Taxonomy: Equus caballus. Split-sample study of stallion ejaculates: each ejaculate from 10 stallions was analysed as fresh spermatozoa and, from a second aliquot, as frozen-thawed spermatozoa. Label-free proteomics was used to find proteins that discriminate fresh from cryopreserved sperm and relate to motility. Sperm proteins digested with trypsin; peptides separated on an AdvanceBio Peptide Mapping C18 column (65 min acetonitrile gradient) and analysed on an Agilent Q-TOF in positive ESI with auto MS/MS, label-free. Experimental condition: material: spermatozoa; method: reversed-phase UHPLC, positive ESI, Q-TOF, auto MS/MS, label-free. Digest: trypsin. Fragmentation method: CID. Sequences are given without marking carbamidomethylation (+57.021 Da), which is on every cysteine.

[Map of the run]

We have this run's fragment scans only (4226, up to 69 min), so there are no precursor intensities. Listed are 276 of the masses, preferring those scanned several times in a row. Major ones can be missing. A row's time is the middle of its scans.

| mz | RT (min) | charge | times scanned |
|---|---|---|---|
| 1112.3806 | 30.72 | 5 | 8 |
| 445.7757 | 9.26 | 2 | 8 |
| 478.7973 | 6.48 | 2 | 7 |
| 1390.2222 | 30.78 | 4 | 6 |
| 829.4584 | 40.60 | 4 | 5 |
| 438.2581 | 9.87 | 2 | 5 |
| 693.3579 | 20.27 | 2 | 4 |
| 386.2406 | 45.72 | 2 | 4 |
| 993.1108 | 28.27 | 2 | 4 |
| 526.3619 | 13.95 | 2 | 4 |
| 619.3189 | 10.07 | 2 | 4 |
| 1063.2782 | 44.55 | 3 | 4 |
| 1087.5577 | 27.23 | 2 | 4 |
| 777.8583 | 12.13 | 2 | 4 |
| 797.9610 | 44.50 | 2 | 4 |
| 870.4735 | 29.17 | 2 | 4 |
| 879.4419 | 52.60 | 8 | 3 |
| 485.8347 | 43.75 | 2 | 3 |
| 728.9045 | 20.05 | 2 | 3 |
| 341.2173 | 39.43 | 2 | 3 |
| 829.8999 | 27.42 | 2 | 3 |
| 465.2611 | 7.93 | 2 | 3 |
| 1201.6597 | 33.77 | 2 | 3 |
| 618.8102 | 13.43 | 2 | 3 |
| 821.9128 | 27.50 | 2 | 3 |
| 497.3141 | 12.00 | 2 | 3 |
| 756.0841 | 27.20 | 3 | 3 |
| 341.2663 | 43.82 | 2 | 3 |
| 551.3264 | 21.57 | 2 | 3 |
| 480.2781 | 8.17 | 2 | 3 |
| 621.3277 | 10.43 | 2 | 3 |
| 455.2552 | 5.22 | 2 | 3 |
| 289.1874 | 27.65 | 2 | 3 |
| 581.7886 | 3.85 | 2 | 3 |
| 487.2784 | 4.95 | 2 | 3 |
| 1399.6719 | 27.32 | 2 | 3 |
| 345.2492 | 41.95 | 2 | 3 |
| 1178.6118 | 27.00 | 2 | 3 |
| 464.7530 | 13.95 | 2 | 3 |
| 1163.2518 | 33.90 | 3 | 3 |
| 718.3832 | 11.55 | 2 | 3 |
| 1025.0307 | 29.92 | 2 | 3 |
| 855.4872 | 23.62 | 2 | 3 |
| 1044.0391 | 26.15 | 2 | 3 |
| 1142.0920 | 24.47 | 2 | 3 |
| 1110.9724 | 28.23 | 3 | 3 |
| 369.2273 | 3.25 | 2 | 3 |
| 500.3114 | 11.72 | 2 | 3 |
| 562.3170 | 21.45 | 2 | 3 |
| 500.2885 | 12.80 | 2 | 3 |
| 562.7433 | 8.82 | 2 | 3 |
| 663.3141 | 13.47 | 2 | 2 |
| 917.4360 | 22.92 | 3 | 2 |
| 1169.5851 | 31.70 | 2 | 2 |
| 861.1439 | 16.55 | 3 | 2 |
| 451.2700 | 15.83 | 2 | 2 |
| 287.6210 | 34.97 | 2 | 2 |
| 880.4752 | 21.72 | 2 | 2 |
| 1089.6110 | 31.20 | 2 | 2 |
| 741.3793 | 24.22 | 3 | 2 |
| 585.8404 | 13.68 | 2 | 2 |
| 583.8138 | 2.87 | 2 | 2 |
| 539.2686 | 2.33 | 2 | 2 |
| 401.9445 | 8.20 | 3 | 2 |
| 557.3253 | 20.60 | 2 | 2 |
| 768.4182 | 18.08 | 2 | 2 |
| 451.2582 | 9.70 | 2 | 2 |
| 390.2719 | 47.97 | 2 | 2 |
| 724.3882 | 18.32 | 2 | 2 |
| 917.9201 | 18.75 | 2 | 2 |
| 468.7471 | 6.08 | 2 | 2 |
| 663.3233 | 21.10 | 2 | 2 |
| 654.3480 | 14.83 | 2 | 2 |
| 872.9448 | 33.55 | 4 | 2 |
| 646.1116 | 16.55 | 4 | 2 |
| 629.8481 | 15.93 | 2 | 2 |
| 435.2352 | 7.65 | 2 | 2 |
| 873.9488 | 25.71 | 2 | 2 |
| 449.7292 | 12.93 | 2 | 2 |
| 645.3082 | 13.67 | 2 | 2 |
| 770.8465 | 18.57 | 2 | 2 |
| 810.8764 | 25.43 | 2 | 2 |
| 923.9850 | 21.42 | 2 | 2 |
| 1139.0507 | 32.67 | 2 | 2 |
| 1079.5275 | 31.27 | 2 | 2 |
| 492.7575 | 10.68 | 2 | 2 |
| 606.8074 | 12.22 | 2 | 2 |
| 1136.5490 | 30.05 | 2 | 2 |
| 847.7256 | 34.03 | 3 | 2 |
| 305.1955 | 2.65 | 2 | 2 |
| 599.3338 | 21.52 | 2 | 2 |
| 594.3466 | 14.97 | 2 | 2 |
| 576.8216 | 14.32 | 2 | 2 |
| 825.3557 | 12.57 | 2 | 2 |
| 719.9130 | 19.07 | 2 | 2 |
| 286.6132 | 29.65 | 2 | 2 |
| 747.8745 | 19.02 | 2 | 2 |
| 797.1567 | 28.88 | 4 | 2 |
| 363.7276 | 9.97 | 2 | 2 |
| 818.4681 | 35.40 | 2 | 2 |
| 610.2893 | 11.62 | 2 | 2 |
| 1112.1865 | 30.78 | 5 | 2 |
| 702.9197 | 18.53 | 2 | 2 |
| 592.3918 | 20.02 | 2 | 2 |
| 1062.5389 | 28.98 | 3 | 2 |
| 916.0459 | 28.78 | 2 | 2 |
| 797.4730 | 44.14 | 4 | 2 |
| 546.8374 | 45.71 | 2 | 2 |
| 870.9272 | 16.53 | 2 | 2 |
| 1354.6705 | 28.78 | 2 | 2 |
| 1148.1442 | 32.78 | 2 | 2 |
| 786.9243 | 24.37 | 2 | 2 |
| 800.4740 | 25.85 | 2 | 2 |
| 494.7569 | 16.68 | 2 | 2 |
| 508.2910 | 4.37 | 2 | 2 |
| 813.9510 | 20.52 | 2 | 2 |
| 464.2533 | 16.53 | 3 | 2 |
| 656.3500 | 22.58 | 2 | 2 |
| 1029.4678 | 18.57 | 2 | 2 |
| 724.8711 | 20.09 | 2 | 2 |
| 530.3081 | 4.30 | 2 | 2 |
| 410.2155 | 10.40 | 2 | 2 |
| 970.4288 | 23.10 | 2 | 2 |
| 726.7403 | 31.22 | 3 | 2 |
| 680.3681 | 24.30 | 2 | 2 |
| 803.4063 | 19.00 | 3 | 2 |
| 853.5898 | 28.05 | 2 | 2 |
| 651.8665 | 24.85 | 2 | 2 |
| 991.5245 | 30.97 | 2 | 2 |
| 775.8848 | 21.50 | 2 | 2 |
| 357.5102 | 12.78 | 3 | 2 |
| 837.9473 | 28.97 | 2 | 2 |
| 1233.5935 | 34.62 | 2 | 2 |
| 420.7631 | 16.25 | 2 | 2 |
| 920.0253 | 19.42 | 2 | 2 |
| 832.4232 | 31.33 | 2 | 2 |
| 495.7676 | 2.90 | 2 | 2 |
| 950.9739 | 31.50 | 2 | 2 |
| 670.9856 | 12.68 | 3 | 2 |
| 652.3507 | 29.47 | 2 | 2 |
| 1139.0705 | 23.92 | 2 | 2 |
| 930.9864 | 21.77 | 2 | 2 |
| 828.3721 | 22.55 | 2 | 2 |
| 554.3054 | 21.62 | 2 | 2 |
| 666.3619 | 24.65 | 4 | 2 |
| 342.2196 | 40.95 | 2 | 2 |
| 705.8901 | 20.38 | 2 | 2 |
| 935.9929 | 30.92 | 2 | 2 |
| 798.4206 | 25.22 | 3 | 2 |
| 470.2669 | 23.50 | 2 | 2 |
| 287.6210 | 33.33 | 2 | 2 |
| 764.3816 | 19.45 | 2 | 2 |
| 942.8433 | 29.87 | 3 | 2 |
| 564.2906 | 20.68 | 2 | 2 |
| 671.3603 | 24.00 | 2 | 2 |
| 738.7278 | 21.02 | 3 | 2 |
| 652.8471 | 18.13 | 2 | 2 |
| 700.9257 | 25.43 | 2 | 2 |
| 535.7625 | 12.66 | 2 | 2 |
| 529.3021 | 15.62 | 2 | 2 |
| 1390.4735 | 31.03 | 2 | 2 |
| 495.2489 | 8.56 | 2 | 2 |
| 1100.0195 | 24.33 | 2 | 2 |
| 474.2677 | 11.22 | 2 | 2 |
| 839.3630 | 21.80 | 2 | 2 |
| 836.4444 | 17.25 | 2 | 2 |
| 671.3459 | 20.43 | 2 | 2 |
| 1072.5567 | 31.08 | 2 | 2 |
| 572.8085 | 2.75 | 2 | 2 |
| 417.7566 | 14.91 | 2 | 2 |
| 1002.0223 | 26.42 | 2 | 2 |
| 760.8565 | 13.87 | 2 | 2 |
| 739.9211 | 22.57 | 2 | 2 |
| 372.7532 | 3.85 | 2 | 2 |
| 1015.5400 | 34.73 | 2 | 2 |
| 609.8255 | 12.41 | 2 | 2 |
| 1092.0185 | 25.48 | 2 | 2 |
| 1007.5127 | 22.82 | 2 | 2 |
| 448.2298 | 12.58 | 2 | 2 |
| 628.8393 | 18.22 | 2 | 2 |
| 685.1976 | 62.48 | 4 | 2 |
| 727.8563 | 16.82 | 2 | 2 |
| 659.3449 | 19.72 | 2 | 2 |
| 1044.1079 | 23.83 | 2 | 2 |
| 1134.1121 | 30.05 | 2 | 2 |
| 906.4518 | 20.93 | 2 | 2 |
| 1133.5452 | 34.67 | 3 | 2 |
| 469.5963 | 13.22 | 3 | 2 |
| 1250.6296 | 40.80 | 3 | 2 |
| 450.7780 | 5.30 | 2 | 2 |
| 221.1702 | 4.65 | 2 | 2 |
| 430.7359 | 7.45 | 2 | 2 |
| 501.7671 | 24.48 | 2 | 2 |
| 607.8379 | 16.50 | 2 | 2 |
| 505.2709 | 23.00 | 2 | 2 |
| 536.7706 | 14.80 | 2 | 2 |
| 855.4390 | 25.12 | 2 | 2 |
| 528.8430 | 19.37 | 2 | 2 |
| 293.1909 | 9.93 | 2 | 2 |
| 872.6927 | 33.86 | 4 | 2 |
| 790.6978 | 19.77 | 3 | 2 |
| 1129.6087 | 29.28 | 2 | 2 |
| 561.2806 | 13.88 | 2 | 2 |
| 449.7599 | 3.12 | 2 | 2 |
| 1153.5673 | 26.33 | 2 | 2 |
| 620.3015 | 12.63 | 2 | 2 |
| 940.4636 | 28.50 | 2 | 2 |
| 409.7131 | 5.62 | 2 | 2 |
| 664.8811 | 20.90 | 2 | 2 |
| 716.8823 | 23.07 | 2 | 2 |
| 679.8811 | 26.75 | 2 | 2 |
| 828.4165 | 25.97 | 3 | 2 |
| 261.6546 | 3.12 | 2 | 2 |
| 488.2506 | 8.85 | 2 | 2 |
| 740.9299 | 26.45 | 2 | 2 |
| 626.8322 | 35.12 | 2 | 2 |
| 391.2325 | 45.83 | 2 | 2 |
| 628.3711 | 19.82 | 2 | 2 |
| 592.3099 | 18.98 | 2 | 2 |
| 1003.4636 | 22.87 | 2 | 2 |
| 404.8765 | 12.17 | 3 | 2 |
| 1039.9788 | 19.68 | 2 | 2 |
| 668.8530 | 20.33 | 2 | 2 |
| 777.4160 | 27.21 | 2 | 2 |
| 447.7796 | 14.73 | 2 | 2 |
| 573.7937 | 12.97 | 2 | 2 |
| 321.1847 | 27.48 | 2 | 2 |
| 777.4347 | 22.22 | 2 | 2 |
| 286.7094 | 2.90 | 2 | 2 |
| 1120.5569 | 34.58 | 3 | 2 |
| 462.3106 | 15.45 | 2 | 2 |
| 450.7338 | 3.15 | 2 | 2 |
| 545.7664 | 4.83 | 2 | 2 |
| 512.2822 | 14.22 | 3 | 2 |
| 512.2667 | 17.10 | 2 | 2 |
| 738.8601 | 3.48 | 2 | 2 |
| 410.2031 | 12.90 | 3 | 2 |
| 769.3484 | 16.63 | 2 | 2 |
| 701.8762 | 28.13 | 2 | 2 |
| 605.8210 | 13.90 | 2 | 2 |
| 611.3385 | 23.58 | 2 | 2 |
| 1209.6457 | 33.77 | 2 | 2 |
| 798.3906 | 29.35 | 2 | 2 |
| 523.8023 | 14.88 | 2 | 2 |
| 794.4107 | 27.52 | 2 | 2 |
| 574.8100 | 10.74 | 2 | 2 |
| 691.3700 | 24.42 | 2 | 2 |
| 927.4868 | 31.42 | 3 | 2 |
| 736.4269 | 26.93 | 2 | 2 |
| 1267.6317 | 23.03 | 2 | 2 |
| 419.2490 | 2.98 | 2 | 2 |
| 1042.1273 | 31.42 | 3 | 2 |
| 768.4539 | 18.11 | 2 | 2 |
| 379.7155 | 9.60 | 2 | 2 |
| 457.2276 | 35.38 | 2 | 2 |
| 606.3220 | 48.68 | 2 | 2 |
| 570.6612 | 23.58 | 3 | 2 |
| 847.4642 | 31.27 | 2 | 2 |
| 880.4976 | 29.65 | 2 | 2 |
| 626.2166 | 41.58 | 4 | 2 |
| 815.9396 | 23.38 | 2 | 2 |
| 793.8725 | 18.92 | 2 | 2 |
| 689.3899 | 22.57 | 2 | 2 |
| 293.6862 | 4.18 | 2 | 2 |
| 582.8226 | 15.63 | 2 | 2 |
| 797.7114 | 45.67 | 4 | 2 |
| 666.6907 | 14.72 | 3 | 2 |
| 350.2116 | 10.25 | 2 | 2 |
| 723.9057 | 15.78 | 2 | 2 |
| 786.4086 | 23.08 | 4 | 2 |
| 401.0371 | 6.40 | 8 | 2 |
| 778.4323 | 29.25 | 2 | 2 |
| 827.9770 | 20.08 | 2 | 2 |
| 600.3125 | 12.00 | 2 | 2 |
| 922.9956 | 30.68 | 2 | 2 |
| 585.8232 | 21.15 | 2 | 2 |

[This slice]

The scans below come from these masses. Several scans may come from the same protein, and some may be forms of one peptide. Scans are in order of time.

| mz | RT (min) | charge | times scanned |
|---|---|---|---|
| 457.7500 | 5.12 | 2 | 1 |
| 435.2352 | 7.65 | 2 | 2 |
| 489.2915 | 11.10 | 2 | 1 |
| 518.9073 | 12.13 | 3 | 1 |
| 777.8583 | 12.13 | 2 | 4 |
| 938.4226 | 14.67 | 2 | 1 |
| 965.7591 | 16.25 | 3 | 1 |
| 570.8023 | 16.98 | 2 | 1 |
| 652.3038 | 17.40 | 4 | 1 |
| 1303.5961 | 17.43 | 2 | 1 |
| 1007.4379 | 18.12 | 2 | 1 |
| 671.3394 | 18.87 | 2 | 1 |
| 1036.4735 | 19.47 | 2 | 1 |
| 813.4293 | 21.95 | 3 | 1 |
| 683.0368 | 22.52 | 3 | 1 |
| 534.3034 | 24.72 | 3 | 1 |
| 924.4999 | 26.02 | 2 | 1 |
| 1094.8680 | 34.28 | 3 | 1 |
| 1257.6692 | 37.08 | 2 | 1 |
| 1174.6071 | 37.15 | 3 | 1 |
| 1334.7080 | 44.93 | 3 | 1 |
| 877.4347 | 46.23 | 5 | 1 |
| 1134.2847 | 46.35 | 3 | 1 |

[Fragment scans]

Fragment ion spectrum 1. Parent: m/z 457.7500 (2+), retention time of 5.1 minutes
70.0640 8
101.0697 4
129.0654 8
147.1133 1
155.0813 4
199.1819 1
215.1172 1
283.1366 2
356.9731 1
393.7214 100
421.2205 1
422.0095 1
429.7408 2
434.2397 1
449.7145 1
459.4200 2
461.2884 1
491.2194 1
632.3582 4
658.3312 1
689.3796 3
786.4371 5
Ranked matches: {"GAPGPSTSLK": "strong"}
From: A-kinase anchoring protein 4 (AKAP4, F6Y5Z4)
Marked peaks: immonium P (70.0640); a2 (101.0697); b2 (129.0654); y1 (147.1133); PG internal (155.0813); b4 (283.1366); y8(2+) (393.7214); y6 (632.3582); y7 (689.3796); y8 (786.4371)

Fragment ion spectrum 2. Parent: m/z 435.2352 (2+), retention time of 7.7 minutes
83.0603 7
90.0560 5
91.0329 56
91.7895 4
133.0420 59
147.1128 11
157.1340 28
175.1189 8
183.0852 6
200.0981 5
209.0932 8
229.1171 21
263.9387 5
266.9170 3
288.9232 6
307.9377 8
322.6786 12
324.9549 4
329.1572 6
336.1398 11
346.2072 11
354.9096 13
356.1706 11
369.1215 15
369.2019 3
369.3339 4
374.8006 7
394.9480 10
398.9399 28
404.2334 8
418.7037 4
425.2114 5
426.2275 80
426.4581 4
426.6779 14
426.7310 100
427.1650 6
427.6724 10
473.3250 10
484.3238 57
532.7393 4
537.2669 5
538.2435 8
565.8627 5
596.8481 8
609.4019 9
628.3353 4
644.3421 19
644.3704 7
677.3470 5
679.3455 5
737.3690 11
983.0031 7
Ranked matches: none found

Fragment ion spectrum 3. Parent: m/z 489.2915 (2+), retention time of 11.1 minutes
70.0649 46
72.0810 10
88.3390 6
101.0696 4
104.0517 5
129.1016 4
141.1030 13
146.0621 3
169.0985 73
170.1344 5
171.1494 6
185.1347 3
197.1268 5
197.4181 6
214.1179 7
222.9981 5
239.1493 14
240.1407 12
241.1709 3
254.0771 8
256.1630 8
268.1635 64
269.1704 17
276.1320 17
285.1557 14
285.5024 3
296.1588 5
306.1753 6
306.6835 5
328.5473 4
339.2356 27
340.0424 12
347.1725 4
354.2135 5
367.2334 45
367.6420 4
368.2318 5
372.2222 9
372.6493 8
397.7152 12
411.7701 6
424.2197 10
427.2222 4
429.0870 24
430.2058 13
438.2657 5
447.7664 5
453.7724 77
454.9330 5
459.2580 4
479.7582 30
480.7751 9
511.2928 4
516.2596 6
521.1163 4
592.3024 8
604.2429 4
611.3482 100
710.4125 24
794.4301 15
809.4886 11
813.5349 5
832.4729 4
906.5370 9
Ranked matches: {"APVVPAAPQK": "very strong"}
From: Golgi associated RAB2 interactor family member 5B (GARIN5B, F7BGV3)
Marked peaks: immonium P (70.0649); immonium V (72.0810); immonium Q (101.0696); y1-H2O (129.1016); a2 (141.1030); b2 (169.0985); PV internal (197.1268); b3 (268.1635); y6(2+) (306.1753); a4 (339.2356); y3-H2O (354.2135); b4 (367.2334); y3 (372.2222); y9(2+) (453.7724); prec-NH3(2+) (480.7751); y6 (611.3482); y7 (710.4125); y8 (809.4886); y9 (906.5370)

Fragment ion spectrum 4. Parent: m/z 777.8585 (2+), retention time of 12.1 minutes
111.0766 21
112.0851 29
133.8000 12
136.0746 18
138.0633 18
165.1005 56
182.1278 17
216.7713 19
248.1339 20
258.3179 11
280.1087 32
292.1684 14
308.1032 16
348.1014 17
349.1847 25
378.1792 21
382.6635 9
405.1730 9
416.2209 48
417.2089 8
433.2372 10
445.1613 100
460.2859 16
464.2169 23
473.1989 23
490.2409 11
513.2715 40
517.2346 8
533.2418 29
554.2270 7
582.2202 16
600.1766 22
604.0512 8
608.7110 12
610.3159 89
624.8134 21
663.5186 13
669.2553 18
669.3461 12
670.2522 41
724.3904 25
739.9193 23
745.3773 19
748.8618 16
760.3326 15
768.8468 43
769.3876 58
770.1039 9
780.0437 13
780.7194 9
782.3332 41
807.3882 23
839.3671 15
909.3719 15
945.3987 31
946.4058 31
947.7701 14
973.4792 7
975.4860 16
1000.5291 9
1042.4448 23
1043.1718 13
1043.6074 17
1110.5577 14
Ranked matches: {"CFHHSIYPPPGDK": "very strong"}
From: A-kinase anchoring protein 4 (AKAP4, F6Y5Z4)
Marked peaks: immonium Y (136.0746); a2 (280.1087); b2 (308.1032); PPPG internal (349.1847); b6-H2O(2+) (382.6635); y4 (416.2209); b3 (445.1613); b7(2+) (473.1989); y5 (513.2715); a4 (554.2270); b4 (582.2202); y6 (610.3159); b5 (669.2553); prec-H2O(2+) (768.8468); b6 (782.3332); b7 (945.3987); b7 isotope (946.4058); y9 (973.4792); b8 (1042.4448); y10 (1110.5577)

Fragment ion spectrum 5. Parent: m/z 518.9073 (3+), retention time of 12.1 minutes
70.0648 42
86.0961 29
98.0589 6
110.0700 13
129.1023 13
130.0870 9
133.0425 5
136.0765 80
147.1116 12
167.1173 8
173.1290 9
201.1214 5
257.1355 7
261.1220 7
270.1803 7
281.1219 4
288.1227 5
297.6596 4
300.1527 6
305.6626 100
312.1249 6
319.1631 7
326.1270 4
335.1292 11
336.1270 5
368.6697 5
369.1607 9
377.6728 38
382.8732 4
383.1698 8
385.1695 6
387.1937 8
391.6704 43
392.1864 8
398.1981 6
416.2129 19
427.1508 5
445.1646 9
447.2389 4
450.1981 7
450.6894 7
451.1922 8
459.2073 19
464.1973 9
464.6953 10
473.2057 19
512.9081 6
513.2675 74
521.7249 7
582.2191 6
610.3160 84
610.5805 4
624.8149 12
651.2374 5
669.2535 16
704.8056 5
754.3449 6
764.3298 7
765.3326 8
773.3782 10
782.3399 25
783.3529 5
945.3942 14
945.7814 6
Same neutral mass as scan 4, at another charge and at about the same time. Recurring here: scan 4's b4, b5, b6, b7, b7(2+), y4, y5 and y6.
Ranked matches: {"CFHHSIYPPPGDK": "very strong"}
From: A-kinase anchoring protein 4 (AKAP4, F6Y5Z4)
Marked peaks: immonium P (70.0648); immonium L/I (86.0961); immonium H (110.0700); y1-H2O (129.1023); y1-NH3 (130.0870); a1 (133.0425); immonium Y (136.0765); y1 (147.1116); SI-CO internal (173.1290); SI internal (201.1214); y5(2+) (257.1355); YP internal (261.1220); y6(2+) (305.6626); y3 (319.1631); b5-H2O(2+) (326.1270); b5(2+) (335.1292); y7(2+) (387.1937); b6(2+) (391.6704); y4-H2O (398.1981); y4 (416.2129); b3-H2O (427.1508); b3 (445.1646); b7-H2O(2+) (464.1973); b7-H2O(2+) isotope (464.6953); b7(2+) (473.2057); prec-H2O(3+) (512.9081); y5 (513.2675); b8(2+) (521.7249); b4 (582.2191); y6 (610.3160); b5-H2O (651.2374); b5 (669.2535); b12(2+) (704.8056); a6 (754.3449); b6-H2O (764.3298); y7 (773.3782); b6 (782.3399); b7 (945.3942)

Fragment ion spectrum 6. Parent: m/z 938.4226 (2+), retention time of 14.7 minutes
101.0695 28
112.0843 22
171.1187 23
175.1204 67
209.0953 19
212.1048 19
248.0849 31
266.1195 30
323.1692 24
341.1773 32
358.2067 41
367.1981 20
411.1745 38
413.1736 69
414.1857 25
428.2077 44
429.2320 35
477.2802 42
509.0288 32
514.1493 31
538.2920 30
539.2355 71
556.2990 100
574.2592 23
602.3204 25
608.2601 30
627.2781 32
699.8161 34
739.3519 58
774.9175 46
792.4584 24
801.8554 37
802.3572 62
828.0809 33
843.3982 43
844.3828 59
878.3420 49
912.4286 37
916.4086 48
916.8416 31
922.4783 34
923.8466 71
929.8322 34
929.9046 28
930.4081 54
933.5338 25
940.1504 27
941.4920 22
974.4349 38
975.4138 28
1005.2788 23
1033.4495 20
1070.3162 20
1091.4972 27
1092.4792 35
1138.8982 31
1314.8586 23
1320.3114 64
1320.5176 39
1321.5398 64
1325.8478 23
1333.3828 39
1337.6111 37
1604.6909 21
Ranked matches: {"CIHQSLYMGDDPTPNK": "very strong"}
From: A-kinase anchoring protein 3 (AKAP3, A0A3Q2HIA1)
Marked peaks: immonium Q (101.0695); y3-NH3 (341.1773); y3 (358.2067); b3 (411.1745); y5-H2O (538.2920); b4 (539.2355); y5 (556.2990); b5-H2O (608.2601); b6 (739.3519); y14(2+) (801.8554); y14(2+) isotope (802.3572); y8 (843.3982); prec-NH3(2+) (929.9046); prec-NH3(2+) isotope (930.4081); y9 (974.4349); b8 (1033.4495); b11 (1320.5176); y12 (1337.6111)

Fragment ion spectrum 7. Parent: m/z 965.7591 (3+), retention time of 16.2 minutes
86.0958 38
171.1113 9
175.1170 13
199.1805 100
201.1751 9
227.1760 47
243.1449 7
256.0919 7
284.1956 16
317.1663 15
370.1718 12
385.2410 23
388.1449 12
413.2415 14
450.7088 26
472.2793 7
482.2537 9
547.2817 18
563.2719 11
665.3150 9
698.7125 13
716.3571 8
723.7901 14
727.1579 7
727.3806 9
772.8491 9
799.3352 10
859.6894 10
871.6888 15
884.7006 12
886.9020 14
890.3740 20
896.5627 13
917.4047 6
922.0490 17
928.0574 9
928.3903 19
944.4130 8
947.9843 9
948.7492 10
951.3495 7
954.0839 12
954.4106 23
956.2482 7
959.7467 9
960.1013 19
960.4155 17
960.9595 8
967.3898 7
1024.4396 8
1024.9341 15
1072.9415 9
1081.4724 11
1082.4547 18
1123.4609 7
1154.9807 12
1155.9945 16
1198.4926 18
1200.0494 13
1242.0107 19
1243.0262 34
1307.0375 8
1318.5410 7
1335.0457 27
Ranked matches: {"LLGESSFNCDDISEGENKHSEPSTSR": "very strong"}
From: A-kinase anchoring protein 4 (AKAP4, F6Y5Z4)
Marked peaks: immonium L/I (86.0958); LG internal (171.1113); y1 (175.1170); a2 (199.1805); b2 (227.1760); NK internal (243.1449); b3 (284.1956); a4 (385.2410); b4 (413.2415); y8(2+) (450.7088); b5-H2O (482.2537); y5 (547.2817); y10-NH3(2+) (563.2719); b7-H2O (716.3571); y14(2+) (772.8491); y16(2+) (886.9020); y25(3+) (928.0574); y25(3+) isotope (928.3903); y17(2+) (944.4130); prec-H2O(3+) (959.7467); prec-NH3(3+) (960.1013); y18(2+) (1024.4396); y18(2+) isotope (1024.9341); y19-NH3(2+) (1072.9415); y19(2+) (1081.4724); b10 (1123.4609); y20(2+) (1154.9807); y21(2+) (1198.4926); y22(2+) (1242.0107); y24(2+) (1335.0457)

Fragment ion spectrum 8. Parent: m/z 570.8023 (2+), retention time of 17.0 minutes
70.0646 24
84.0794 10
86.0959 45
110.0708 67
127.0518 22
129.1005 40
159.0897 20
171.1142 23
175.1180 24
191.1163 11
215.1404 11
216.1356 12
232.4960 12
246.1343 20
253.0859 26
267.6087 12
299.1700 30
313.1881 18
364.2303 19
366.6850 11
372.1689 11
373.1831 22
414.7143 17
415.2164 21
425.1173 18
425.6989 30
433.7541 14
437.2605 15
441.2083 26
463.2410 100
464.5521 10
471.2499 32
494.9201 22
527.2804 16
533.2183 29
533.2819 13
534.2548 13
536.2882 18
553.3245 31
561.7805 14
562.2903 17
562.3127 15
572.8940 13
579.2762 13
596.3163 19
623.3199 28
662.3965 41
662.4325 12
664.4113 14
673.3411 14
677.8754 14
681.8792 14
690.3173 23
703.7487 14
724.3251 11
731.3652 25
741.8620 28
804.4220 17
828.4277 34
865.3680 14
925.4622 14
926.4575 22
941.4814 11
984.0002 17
Ranked matches: {"SKPPWIPCR": "very strong"}
From: Ciliary microtubule inner protein 2A (CIMIP2A, F6ZE89)
Marked peaks: immonium P (70.0646); immonium K-NH3 (84.0794); immonium L/I (86.0959); immonium W (159.0897); y1 (175.1180); b2 (216.1356); b3 (313.1881); y6(2+) (414.7143); y7(2+) (463.2410); y8(2+) (527.2804); prec-NH3(2+) (562.2903); b5 (596.3163); y5 (731.3652); y6 (828.4277); y7 (925.4622)

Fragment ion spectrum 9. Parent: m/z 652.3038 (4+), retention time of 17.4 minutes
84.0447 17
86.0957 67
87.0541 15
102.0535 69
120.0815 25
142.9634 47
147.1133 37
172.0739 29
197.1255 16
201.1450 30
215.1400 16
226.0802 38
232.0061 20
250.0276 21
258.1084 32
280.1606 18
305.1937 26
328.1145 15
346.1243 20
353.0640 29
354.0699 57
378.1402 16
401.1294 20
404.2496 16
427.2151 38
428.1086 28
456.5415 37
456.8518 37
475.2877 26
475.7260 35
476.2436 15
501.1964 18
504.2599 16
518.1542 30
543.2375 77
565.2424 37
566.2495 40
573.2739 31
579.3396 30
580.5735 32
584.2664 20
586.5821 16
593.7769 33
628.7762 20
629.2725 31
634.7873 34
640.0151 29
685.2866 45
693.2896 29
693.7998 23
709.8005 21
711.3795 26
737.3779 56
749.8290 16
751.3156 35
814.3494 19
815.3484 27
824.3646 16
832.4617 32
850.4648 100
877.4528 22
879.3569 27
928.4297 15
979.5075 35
Ranked matches: {"RPDRGEEQCQENQELDFASGLK": "strong"}
From: A-kinase anchoring protein 4 (AKAP4, F6Y5Z4)
Marked peaks: immonium E-H2O (84.0447); immonium L/I (86.0957); immonium N (87.0541); immonium E (102.0535); immonium F (120.0815); y1 (147.1133); y4 (404.2496); y5 (475.2877); b8-H2O(2+) (475.7260); ENQE internal (501.1964); b13(3+) (543.2375); b10(2+) (628.7762); b11(2+) (693.2896); y7 (737.3779); b13(2+) (814.3494); y8-H2O (832.4617); y8 (850.4648); y9 (979.5075)

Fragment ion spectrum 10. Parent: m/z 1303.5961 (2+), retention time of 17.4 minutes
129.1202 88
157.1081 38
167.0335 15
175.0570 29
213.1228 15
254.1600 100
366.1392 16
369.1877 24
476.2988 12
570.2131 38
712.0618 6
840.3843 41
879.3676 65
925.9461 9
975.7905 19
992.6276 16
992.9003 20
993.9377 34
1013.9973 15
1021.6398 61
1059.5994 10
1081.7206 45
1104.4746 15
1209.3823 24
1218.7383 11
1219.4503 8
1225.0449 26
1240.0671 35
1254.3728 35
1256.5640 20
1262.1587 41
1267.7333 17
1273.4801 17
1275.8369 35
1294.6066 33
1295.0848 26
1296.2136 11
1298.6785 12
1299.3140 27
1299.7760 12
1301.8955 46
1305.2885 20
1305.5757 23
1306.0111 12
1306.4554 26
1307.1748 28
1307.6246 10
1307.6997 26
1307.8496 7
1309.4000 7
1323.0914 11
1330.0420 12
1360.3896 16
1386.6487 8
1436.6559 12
Ranked matches: {"RPDRGEEQCQENQELDFASGLK": "weak"}
From: A-kinase anchoring protein 4 (AKAP4, F6Y5Z4), if the peptide is right
Marked peaks: b2 (254.1600); b3 (369.1877); b7 (840.3843); b10 (1256.5640); prec-H2O(2+) (1294.6066); prec-NH3(2+) (1295.0848)

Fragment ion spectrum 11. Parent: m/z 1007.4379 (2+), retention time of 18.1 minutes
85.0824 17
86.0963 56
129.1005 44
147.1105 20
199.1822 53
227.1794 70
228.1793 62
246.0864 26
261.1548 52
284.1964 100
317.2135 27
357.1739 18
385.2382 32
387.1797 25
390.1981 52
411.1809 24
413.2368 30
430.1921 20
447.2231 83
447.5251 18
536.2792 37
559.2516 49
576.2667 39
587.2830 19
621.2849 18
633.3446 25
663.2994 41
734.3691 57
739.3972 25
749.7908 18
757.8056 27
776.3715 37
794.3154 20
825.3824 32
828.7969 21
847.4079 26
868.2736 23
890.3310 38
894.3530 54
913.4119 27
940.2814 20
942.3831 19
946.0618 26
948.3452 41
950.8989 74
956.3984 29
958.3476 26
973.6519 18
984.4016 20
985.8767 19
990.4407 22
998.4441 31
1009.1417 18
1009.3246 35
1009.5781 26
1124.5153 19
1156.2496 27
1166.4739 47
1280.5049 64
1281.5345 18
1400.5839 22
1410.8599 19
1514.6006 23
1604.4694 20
Compared with scan 7, this peptide measures about 881.39 Da lighter. Shared peaks include that scan's b2, b3 and b4. Moved by the same mass, divided by the ion's charge: that scan's y21(2+) to 757.8056 (y13(2+) here), y24(2+) to 894.3530 (y16(2+) here).
Ranked matches: {"LLGESSFNCDDISEGENK": "very strong"}
From: A-kinase anchoring protein 4 (AKAP4, F6Y5Z4)
Marked peaks: immonium L/I (86.0963); y1-H2O (129.1005); y1 (147.1105); a2 (199.1822); b2 (227.1794); y2 (261.1548); b3 (284.1964); y3 (390.1981); b4 (413.2368); y4-NH3 (430.1921); y4 (447.2231); y5 (576.2667); y6 (663.2994); b7 (734.3691); y13(2+) (757.8056); y7 (776.3715); y16(2+) (894.3530); y17-NH3(2+) (942.3831); y17(2+) (950.8989); b9-H2O (990.4407); prec-H2O(2+) (998.4441); y10 (1166.4739); y11 (1280.5049); y13 (1514.6006)

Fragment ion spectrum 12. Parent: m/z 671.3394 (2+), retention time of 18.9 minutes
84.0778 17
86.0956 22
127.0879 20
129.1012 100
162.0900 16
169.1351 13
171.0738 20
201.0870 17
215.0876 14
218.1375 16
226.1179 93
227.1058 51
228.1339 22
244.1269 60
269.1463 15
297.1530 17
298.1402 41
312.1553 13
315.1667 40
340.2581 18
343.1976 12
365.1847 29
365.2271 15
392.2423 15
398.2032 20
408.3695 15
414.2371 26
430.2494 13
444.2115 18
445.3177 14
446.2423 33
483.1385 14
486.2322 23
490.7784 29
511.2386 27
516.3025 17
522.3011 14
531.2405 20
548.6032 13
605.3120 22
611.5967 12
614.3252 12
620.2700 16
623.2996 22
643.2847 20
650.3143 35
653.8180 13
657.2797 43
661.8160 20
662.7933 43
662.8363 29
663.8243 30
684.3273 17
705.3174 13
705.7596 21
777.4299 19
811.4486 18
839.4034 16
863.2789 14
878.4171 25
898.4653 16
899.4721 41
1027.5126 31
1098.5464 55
Ranked matches: {"DKAESFSLVSMK": "very strong"}
From: A-kinase anchoring protein 3 (AKAP3, A0A3Q2HIA1)
Marked peaks: immonium L/I (86.0956); y1-H2O (129.1012); b2-H2O (226.1179); b2-NH3 (227.1058); b2 (244.1269); b3-H2O (297.1530); b3-NH3 (298.1402); b3 (315.1667); y3 (365.1847); b4 (444.2115); y4-H2O (446.2423); b5 (531.2405); y11-NH3(2+) (605.3120); prec-NH3(2+) (662.8363); y7 (811.4486); b8 (878.4171); y8 (898.4653); y9 (1027.5126); y10 (1098.5464)

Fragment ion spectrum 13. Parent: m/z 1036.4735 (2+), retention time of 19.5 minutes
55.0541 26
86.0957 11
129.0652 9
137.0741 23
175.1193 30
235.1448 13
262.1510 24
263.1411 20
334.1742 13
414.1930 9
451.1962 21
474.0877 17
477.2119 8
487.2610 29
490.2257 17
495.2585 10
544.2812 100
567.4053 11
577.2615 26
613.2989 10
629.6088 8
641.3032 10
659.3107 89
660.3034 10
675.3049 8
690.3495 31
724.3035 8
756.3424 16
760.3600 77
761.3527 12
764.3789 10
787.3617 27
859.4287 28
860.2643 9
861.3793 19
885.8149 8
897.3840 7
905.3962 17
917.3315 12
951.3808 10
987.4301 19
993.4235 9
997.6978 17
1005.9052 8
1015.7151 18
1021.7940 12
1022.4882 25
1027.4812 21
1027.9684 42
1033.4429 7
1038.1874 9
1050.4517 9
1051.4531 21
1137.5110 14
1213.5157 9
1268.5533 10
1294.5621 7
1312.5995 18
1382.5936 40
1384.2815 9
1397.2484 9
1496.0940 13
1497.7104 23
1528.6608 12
Ranked matches: {"VYADQLNMDYVTN[Deamidated]GPQSR": "very strong"}
From: A-kinase anchoring protein 4 (AKAP4, F6Y5Z4)
Marked peaks: immonium L/I (86.0957); y1 (175.1193); a2 (235.1448); y2 (262.1510); b2 (263.1411); b3 (334.1742); y4 (487.2610); y5 (544.2812); b5 (577.2615); y6-H2O (641.3032); y6 (659.3107); b6 (690.3495); y7 (760.3600); b7-NH3 (787.3617); y8 (859.4287); y15-NH3(2+) (861.3793); y16(2+) (905.3962); y9 (1022.4882); prec-H2O(2+) (1027.4812); prec-NH3(2+) (1027.9684); b9-NH3 (1033.4429); b9 (1050.4517); y10 (1137.5110); b10 (1213.5157); y11 (1268.5533); b11-H2O (1294.5621); b11 (1312.5995); y12 (1382.5936); b13 (1528.6608)

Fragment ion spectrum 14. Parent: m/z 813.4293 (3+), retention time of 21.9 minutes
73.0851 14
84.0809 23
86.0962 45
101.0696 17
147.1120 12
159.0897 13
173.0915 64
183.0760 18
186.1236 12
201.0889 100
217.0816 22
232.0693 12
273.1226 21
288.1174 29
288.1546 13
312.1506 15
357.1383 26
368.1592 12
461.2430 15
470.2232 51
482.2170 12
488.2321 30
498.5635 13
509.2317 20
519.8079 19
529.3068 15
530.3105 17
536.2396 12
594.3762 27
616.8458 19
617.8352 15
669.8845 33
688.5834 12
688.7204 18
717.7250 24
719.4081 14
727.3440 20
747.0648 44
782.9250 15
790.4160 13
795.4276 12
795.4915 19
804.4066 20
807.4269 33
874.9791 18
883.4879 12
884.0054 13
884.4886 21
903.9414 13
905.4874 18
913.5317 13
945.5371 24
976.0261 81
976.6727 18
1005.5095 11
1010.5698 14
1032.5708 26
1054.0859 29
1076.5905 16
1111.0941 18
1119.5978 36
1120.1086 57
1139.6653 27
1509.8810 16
Ranked matches: {"AESSLGQQEAVAQTPDPLKEIVK": "strong"}
From: LRRC37A/B like protein 1 C-terminal domain-containing protein (LOC100063851, A0A9L0T5T2)
Marked peaks: immonium K-NH3 (84.0809); immonium L/I (86.0962); immonium Q (101.0696); y1 (147.1120); a2 (173.0915); b2-H2O (183.0760); b2 (201.0889); ES internal (217.0816); b3 (288.1174); SSL internal (288.1546); b4-H2O (357.1383); b5-H2O (470.2232); b5 (488.2321); y9(2+) (519.8079); y12(2+) (669.8845); y20(3+) (717.7250); y13(2+) (719.4081); prec-H2O(3+) (807.4269); y16-NH3(2+) (874.9791); y16(2+) (883.4879); y18(2+) (976.0261); y19(2+) (1032.5708); y21-NH3(2+) (1111.0941); y21(2+) (1119.5978); y21(2+) isotope (1120.1086); y10 (1139.6653)

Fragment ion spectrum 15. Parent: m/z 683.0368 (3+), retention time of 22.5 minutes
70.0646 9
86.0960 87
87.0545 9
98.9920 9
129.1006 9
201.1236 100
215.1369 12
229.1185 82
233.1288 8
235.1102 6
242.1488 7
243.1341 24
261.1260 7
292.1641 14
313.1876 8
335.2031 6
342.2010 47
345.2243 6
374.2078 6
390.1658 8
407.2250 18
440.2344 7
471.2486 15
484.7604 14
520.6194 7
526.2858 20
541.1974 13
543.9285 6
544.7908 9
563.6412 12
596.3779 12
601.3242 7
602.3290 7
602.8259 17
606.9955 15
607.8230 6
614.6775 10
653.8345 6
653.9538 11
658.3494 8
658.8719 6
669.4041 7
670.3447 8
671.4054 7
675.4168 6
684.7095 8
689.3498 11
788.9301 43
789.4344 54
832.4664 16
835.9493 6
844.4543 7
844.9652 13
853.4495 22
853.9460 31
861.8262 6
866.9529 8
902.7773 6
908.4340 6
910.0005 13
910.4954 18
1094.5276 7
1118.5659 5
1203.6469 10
Ranked matches: {"DLIEPYIPHYTGLKPYK": "strong"}
From: Ciliary microtubule inner protein 2A (CIMIP2A, F6ZE89)
Marked peaks: immonium P (70.0646); immonium L/I (86.0960); y1-H2O (129.1006); a2 (201.1236); IE-CO internal (215.1369); b2 (229.1185); PY-CO internal (233.1288); IE internal (243.1341); PY internal (261.1260); y2-H2O (292.1641); b3 (342.2010); PYI internal (374.2078); EPY internal (390.1658); y3 (407.2250); b4 (471.2486); y9-H2O(2+) (544.7908); y10(2+) (602.3290); y15(3+) (606.9955); y11(2+) (658.8719); y13(2+) (788.9301); y13(2+) isotope (789.4344); b7 (844.4543); y14(2+) (853.4495); y14(2+) isotope (853.9460); y15(2+) (910.0005); y15(2+) isotope (910.4954); y10 (1203.6469)

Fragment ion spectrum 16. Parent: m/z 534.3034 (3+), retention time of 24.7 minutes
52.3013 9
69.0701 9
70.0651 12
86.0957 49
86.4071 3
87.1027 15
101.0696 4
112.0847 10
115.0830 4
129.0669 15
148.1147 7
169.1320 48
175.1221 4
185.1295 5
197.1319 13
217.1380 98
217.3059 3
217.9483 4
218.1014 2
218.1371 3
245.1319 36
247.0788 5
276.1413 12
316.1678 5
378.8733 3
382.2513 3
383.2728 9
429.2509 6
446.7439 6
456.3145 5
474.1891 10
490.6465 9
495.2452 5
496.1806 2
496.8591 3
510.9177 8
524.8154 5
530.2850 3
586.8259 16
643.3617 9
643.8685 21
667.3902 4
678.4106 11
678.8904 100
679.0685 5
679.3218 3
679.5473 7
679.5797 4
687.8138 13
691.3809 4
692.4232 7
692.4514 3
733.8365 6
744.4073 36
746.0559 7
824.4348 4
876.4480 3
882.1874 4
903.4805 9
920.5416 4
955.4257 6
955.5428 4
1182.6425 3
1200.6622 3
Ranked matches: {"IMALLRPDLFQQR": "very strong"}
From: Thioredoxin domain-containing protein 3 (NME8, F7A1E6)
Marked peaks: immonium P (70.0651); immonium L/I (86.0957); immonium Q (101.0696); y1 (175.1221); AL internal (185.1295); a2 (217.1380); b2 (245.1319); b3 (316.1678); LLR internal (383.2728); b4 (429.2509); y8(2+) (530.2850); y9(2+) (586.8259); y10(2+) (643.3617); y11(2+) (678.8904); y5 (691.3809); y12(2+) (744.4073); y7 (903.4805)

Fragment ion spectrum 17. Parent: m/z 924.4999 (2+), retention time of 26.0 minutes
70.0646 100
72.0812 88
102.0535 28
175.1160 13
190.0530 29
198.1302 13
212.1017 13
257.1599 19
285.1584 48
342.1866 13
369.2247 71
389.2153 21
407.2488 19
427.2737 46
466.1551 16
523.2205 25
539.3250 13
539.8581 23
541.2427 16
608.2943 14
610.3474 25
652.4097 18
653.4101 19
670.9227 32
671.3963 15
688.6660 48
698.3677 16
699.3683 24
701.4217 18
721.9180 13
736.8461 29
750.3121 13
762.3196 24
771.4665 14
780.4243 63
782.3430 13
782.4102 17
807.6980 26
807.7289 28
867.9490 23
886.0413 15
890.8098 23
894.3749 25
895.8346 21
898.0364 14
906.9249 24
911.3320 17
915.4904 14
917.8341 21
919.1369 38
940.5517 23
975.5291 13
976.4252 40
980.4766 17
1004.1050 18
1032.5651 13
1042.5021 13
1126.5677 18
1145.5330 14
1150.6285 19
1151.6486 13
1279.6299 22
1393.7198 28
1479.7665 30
Ranked matches: {"IPMLGWGQNQALGLPPR": "very strong"}
From: LRRC37A/B like protein 1 C-terminal domain-containing protein (LOC100063851, A0A9L0T5T2)
Marked peaks: immonium P (70.0646); y1 (175.1160); b3 (342.1866); y3 (369.2247); y5 (539.3250); y6 (652.4097); b6 (698.3677); y16(2+) (867.9490); prec-H2O(2+) (915.4904); b9-NH3 (980.4766); y11 (1150.6285); y13 (1393.7198); b14 (1479.7665)

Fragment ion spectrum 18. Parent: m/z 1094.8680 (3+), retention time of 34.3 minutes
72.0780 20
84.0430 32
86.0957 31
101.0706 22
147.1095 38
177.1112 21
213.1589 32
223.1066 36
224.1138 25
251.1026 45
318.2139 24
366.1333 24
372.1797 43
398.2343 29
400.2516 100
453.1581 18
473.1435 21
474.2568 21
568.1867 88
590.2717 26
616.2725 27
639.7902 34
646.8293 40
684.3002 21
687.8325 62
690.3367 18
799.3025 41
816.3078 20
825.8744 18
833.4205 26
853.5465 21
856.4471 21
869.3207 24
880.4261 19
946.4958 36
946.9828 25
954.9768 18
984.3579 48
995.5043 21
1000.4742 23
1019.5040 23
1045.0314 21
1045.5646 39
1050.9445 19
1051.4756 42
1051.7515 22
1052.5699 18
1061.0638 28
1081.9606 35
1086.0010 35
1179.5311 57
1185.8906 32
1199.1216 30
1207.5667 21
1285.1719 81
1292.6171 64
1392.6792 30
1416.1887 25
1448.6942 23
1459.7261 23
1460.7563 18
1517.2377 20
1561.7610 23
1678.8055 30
Ranked matches: {"SYDSDFTAPLVLYHIWPALMENDNVIMK": "strong"}
From: Mitochondria-eating protein (SPATA18, A0A3Q2GWW7)
Marked peaks: immonium V (72.0780); immonium L/I (86.0957); a2 (223.1066); b2 (251.1026); b3 (366.1333); b4 (453.1581); b5 (568.1867); y12(2+) (687.8325); b7 (816.3078); y7 (833.4205); b8-H2O (869.3207); b16(2+) (954.9768)

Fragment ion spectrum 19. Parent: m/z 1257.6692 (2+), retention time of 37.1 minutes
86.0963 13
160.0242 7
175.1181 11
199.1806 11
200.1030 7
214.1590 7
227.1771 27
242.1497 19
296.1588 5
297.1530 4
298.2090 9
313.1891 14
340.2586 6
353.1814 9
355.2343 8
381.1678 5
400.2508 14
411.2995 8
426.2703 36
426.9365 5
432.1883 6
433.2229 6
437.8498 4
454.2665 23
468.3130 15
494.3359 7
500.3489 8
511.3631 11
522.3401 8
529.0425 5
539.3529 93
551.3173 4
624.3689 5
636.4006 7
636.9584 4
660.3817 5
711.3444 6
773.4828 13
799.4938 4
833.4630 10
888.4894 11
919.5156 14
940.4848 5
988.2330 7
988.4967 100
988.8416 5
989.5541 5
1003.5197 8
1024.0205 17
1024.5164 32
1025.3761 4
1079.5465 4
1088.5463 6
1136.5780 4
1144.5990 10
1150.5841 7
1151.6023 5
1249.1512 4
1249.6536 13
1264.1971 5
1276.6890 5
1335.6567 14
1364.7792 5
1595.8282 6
Ranked matches: {"LLIQAPPGEFLNAFDDLCLLVR": "very strong"}
From: F-actin-capping protein subunit alpha (LOC111773936, A0A3Q2HB92)
Marked peaks: immonium L/I (86.0963); y1 (175.1181); a2 (199.1806); QA internal (200.1030); b2 (227.1771); IQ internal (242.1497); QAP internal (297.1530); b3 (340.2586); LIQ internal (355.2343); LIQA internal (426.2703); b4 (468.3130); y4 (500.3489); b5 (539.3529); b6 (636.4006); y5 (660.3817); y6 (773.4828); y7 (888.4894); b9 (919.5156); y17(2+) (988.4967); y8 (1003.5197); y18(2+) (1024.0205); y18(2+) isotope (1024.5164); y19-NH3(2+) (1079.5465); y20(2+) (1144.5990); y9 (1150.5841); prec-NH3(2+) (1249.1512); b12-NH3 (1276.6890); y11 (1335.6567); b13 (1364.7792); y13 (1595.8282)

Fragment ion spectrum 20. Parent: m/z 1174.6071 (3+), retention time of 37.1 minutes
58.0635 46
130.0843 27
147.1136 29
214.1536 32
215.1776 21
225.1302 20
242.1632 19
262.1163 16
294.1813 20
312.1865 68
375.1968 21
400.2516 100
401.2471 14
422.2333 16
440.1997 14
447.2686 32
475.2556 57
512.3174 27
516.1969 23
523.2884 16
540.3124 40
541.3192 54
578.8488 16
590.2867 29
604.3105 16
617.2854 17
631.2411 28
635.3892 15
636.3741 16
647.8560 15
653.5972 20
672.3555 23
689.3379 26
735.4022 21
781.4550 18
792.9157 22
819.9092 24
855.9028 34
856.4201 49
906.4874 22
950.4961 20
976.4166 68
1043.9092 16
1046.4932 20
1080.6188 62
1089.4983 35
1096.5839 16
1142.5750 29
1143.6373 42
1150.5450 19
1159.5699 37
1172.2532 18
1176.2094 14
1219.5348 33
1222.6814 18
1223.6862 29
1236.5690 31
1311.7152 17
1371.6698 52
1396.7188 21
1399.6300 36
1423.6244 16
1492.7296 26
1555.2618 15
Ranked matches: {"QLQAVLQWIAASQFNIPTLYFLGDDDGQLEK": "strong"}
From: A-kinase anchoring protein 4 (AKAP4, F6Y5Z4)
Marked peaks: y1-NH3 (130.0843); y1 (147.1136); a2 (214.1536); PTLY internal (475.2556); a5 (512.3174); b5-NH3 (523.2884); b5 (540.3124); b6-H2O (635.3892); b6-NH3 (636.3741); y6 (689.3379); PTLYFL internal (735.4022); b7 (781.4550); y15(2+) (855.9028); b8-NH3 (950.4961); y9 (976.4166); b9 (1080.6188); y10 (1089.4983); y20(2+) (1150.5450); y11-NH3 (1219.5348); b11 (1222.6814); y11 (1236.5690); y12 (1399.6300)

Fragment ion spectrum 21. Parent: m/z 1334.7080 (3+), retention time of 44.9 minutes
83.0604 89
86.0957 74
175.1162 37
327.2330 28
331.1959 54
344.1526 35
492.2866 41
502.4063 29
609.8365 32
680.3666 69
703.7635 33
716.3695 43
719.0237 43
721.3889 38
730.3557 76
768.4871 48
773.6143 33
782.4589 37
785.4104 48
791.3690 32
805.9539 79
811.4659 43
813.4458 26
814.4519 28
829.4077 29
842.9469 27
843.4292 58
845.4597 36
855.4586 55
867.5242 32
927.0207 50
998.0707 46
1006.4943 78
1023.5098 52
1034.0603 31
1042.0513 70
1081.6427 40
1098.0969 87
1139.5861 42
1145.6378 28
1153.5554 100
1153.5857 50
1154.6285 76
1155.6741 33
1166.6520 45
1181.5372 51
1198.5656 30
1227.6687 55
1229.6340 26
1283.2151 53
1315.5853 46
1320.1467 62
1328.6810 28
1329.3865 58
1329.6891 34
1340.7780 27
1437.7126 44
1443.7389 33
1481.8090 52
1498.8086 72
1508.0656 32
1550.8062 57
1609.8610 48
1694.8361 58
Ranked matches: {"APNYRQPIIISIMLQLSQQLSGINAVFYYSTGIFR": "strong"}
From: Solute carrier family 2, facilitated glucose transporter member 3 (SLC2A3, A0A9L0RYT5)
Marked peaks: immonium L/I (86.0957); y1 (175.1162); SQQ internal (344.1526); y4 (492.2866); y6 (680.3666); b6 (730.3557); b14(2+) (805.9539); y7 (843.4292); y8 (1006.4943); y18-H2O(2+) (1023.5098); b18(2+) (1034.0603); b19(2+) (1098.0969); b20-H2O(2+) (1145.6378); y9 (1153.5554); b20(2+) (1154.6285); b10 (1166.6520); b23(2+) (1283.2151); prec-H2O(3+) (1328.6810); y12 (1437.7126); b27(2+) (1498.8086); y13 (1550.8062); y15 (1694.8361)

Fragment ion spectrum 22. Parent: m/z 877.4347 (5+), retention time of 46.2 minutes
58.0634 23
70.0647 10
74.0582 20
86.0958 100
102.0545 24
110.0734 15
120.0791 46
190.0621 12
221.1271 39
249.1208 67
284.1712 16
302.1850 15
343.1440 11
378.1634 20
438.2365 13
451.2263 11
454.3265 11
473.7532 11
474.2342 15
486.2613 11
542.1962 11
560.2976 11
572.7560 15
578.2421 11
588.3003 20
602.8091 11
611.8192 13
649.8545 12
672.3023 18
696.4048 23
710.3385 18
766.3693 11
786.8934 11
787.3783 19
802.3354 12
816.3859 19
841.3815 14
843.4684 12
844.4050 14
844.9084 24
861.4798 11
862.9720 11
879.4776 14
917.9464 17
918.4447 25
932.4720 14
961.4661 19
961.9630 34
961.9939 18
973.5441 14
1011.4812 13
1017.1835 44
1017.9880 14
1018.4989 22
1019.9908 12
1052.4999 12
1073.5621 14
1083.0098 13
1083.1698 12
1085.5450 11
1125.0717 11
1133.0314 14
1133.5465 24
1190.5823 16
Ranked matches: {"TFEPLPFLQFINLGCNLLTELSFGTFQAWHGMQ[Deamidated]FLHK": "very weak", "TFEPLPFLQFINLGCNLLTELSFGTFQ[Deamidated]AWHGMQFLHK": "very weak", "TFEPLPFLQFIN[Deamidated]LGCNLLTELSFGTFQAWHGMQFLHK": "very weak", "TFEPLPFLQFINLGCNLLTELSFGTFQAWHGMQFLHK with an M+1 precursor": "very weak"}
From: LRRC37A/B like protein 1 C-terminal domain-containing protein (LOC100063851, A0A9L0T5T2), if the peptide is right
Marked peaks (best match): immonium P (70.0647); immonium L/I (86.0958); immonium E (102.0545); immonium H (110.0734); immonium F (120.0791); a2 (221.1271); b2 (249.1208); y2 (284.1712); b3 (378.1634); b5 (588.3003); PLPFLQ internal (696.4048); y6-NH3 (787.3783); y13(2+) (816.3859); y7-NH3 (844.4050); y14(2+) (844.9084); y15(2+) (918.4447); y16(2+) (961.9630); y17(2+) (1018.4989); b9 (1073.5621); y18(2+) (1083.0098); y19(2+) (1133.5465)

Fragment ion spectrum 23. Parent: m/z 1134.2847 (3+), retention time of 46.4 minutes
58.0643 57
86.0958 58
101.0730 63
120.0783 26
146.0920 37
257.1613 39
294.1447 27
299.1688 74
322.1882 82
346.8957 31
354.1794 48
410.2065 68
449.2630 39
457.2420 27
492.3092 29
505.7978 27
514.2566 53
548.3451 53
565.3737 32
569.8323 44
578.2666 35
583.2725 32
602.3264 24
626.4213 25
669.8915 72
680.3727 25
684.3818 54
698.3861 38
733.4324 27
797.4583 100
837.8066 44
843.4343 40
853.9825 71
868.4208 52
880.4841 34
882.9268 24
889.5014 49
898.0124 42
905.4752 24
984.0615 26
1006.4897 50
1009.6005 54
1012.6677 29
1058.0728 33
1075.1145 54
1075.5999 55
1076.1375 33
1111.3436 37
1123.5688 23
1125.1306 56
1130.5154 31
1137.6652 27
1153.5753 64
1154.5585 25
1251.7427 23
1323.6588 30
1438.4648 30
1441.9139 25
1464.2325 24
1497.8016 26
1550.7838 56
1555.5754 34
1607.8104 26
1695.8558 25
Against scan 21, the neutral mass is about 601.27 Da lighter. Shared peaks include that scan's y6, y7, y8, y9 and y13. Moved by the same mass: that scan's b10 to 565.3737 (b5 here).
Ranked matches: {"QPIIISIMLQLSQQLSGINAVFYYSTGIFR": "strong"}
From: Solute carrier family 2, facilitated glucose transporter member 3 (SLC2A3, A0A9L0RYT5)
Marked peaks: immonium L/I (86.0958); immonium F (120.0783); INA internal (299.1688); y2 (322.1882); VFY internal (410.2065); QLSQ internal (457.2420); b5-NH3 (548.3451); b5 (565.3737); y6 (680.3727); y7 (843.4343); y8 (1006.4897); b9 (1009.6005); y20-H2O(2+) (1123.5688); b10 (1137.6652); y9 (1153.5753); y11 (1323.6588); y13 (1550.7838); y14 (1607.8104)

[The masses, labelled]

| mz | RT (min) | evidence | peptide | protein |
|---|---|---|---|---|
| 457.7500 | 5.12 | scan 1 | GAPGPSTSLK | AKAP4 |
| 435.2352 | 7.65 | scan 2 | unknown | - |
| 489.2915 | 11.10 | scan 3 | APVVPAAPQK | GARIN5B |
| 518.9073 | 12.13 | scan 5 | CFHHSIYPPPGDK | AKAP4 |
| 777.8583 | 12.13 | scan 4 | CFHHSIYPPPGDK | AKAP4 |
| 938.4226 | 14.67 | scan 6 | CIHQSLYMGDDPTPNK | AKAP3 |
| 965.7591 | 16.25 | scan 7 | LLGESSFNCDDISEGENKHSEPSTSR | AKAP4 |
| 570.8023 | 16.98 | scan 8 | SKPPWIPCR | CIMIP2A |
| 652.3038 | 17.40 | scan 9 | RPDRGEEQCQENQELDFASGLK | AKAP4 |
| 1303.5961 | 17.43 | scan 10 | RPDRGEEQCQENQELDFASGLK (uncertain) | AKAP4, if the peptide is right |
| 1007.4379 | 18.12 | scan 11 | LLGESSFNCDDISEGENK | AKAP4 |
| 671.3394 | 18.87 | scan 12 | DKAESFSLVSMK | AKAP3 |
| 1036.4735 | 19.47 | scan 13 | VYADQLNMDYVTN[Deamidated]GPQSR | AKAP4 |
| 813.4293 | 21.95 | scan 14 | AESSLGQQEAVAQTPDPLKEIVK | LRRC37A/B like protein 1 C-terminal domain-containing protein (A0A9L0T5T2) |
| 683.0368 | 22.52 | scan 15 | DLIEPYIPHYTGLKPYK | CIMIP2A |
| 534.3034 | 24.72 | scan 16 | IMALLRPDLFQQR | NME8 |
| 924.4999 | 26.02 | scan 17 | IPMLGWGQNQALGLPPR | LRRC37A/B like protein 1 C-terminal domain-containing protein (A0A9L0T5T2) |
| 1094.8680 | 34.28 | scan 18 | SYDSDFTAPLVLYHIWPALMENDNVIMK | SPATA18 |
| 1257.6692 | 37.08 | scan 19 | LLIQAPPGEFLNAFDDLCLLVR | F-actin-capping protein subunit alpha (A0A3Q2HB92) |
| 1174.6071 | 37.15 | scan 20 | QLQAVLQWIAASQFNIPTLYFLGDDDGQLEK | AKAP4 |
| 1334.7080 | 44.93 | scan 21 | APNYRQPIIISIMLQLSQQLSGINAVFYYSTGIFR | SLC2A3 |
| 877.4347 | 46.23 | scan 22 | TFEPLPFLQFINLGCNLLTELSFGTFQAWHGMQ[Deamidated]FLHK (only a guess) | LRRC37A/B like protein 1 C-terminal domain-containing protein (A0A9L0T5T2), if the peptide is right |
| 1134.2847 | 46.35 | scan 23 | QPIIISIMLQLSQQLSGINAVFYYSTGIFR | SLC2A3 |

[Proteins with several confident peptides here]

- Scans 1, 4, 5, 7, 9, 11, 13 and 20: 7 peptides of A-kinase anchoring protein 4 (AKAP4, F6Y5Z4). These scans cover residues 150-167, 238-250, 597-606, 629-654, 661-682 and 767-797 of its 848 residues. Scan 10 may belong here too.
- Scans 6 and 12: 2 peptides of A-kinase anchoring protein 3 (AKAP3, A0A3Q2HIA1). These scans cover residues 162-177 and 407-418 of its 861 residues.
- Scans 8 and 15: 2 peptides of Ciliary microtubule inner protein 2A (CIMIP2A, F6ZE89). These scans cover residues 71-96 of its 320 residues.
- Scans 14 and 17: 2 peptides of LRRC37A/B like protein 1 C-terminal domain-containing protein (LOC100063851, A0A9L0T5T2). These scans cover residues 170-186 and 850-872 of its 2060 residues. Scan 22 may belong here too.
- Scans 21 and 23: 2 peptides of Solute carrier family 2, facilitated glucose transporter member 3 (SLC2A3, A0A9L0RYT5). These scans cover residues 279-313 of its 512 residues.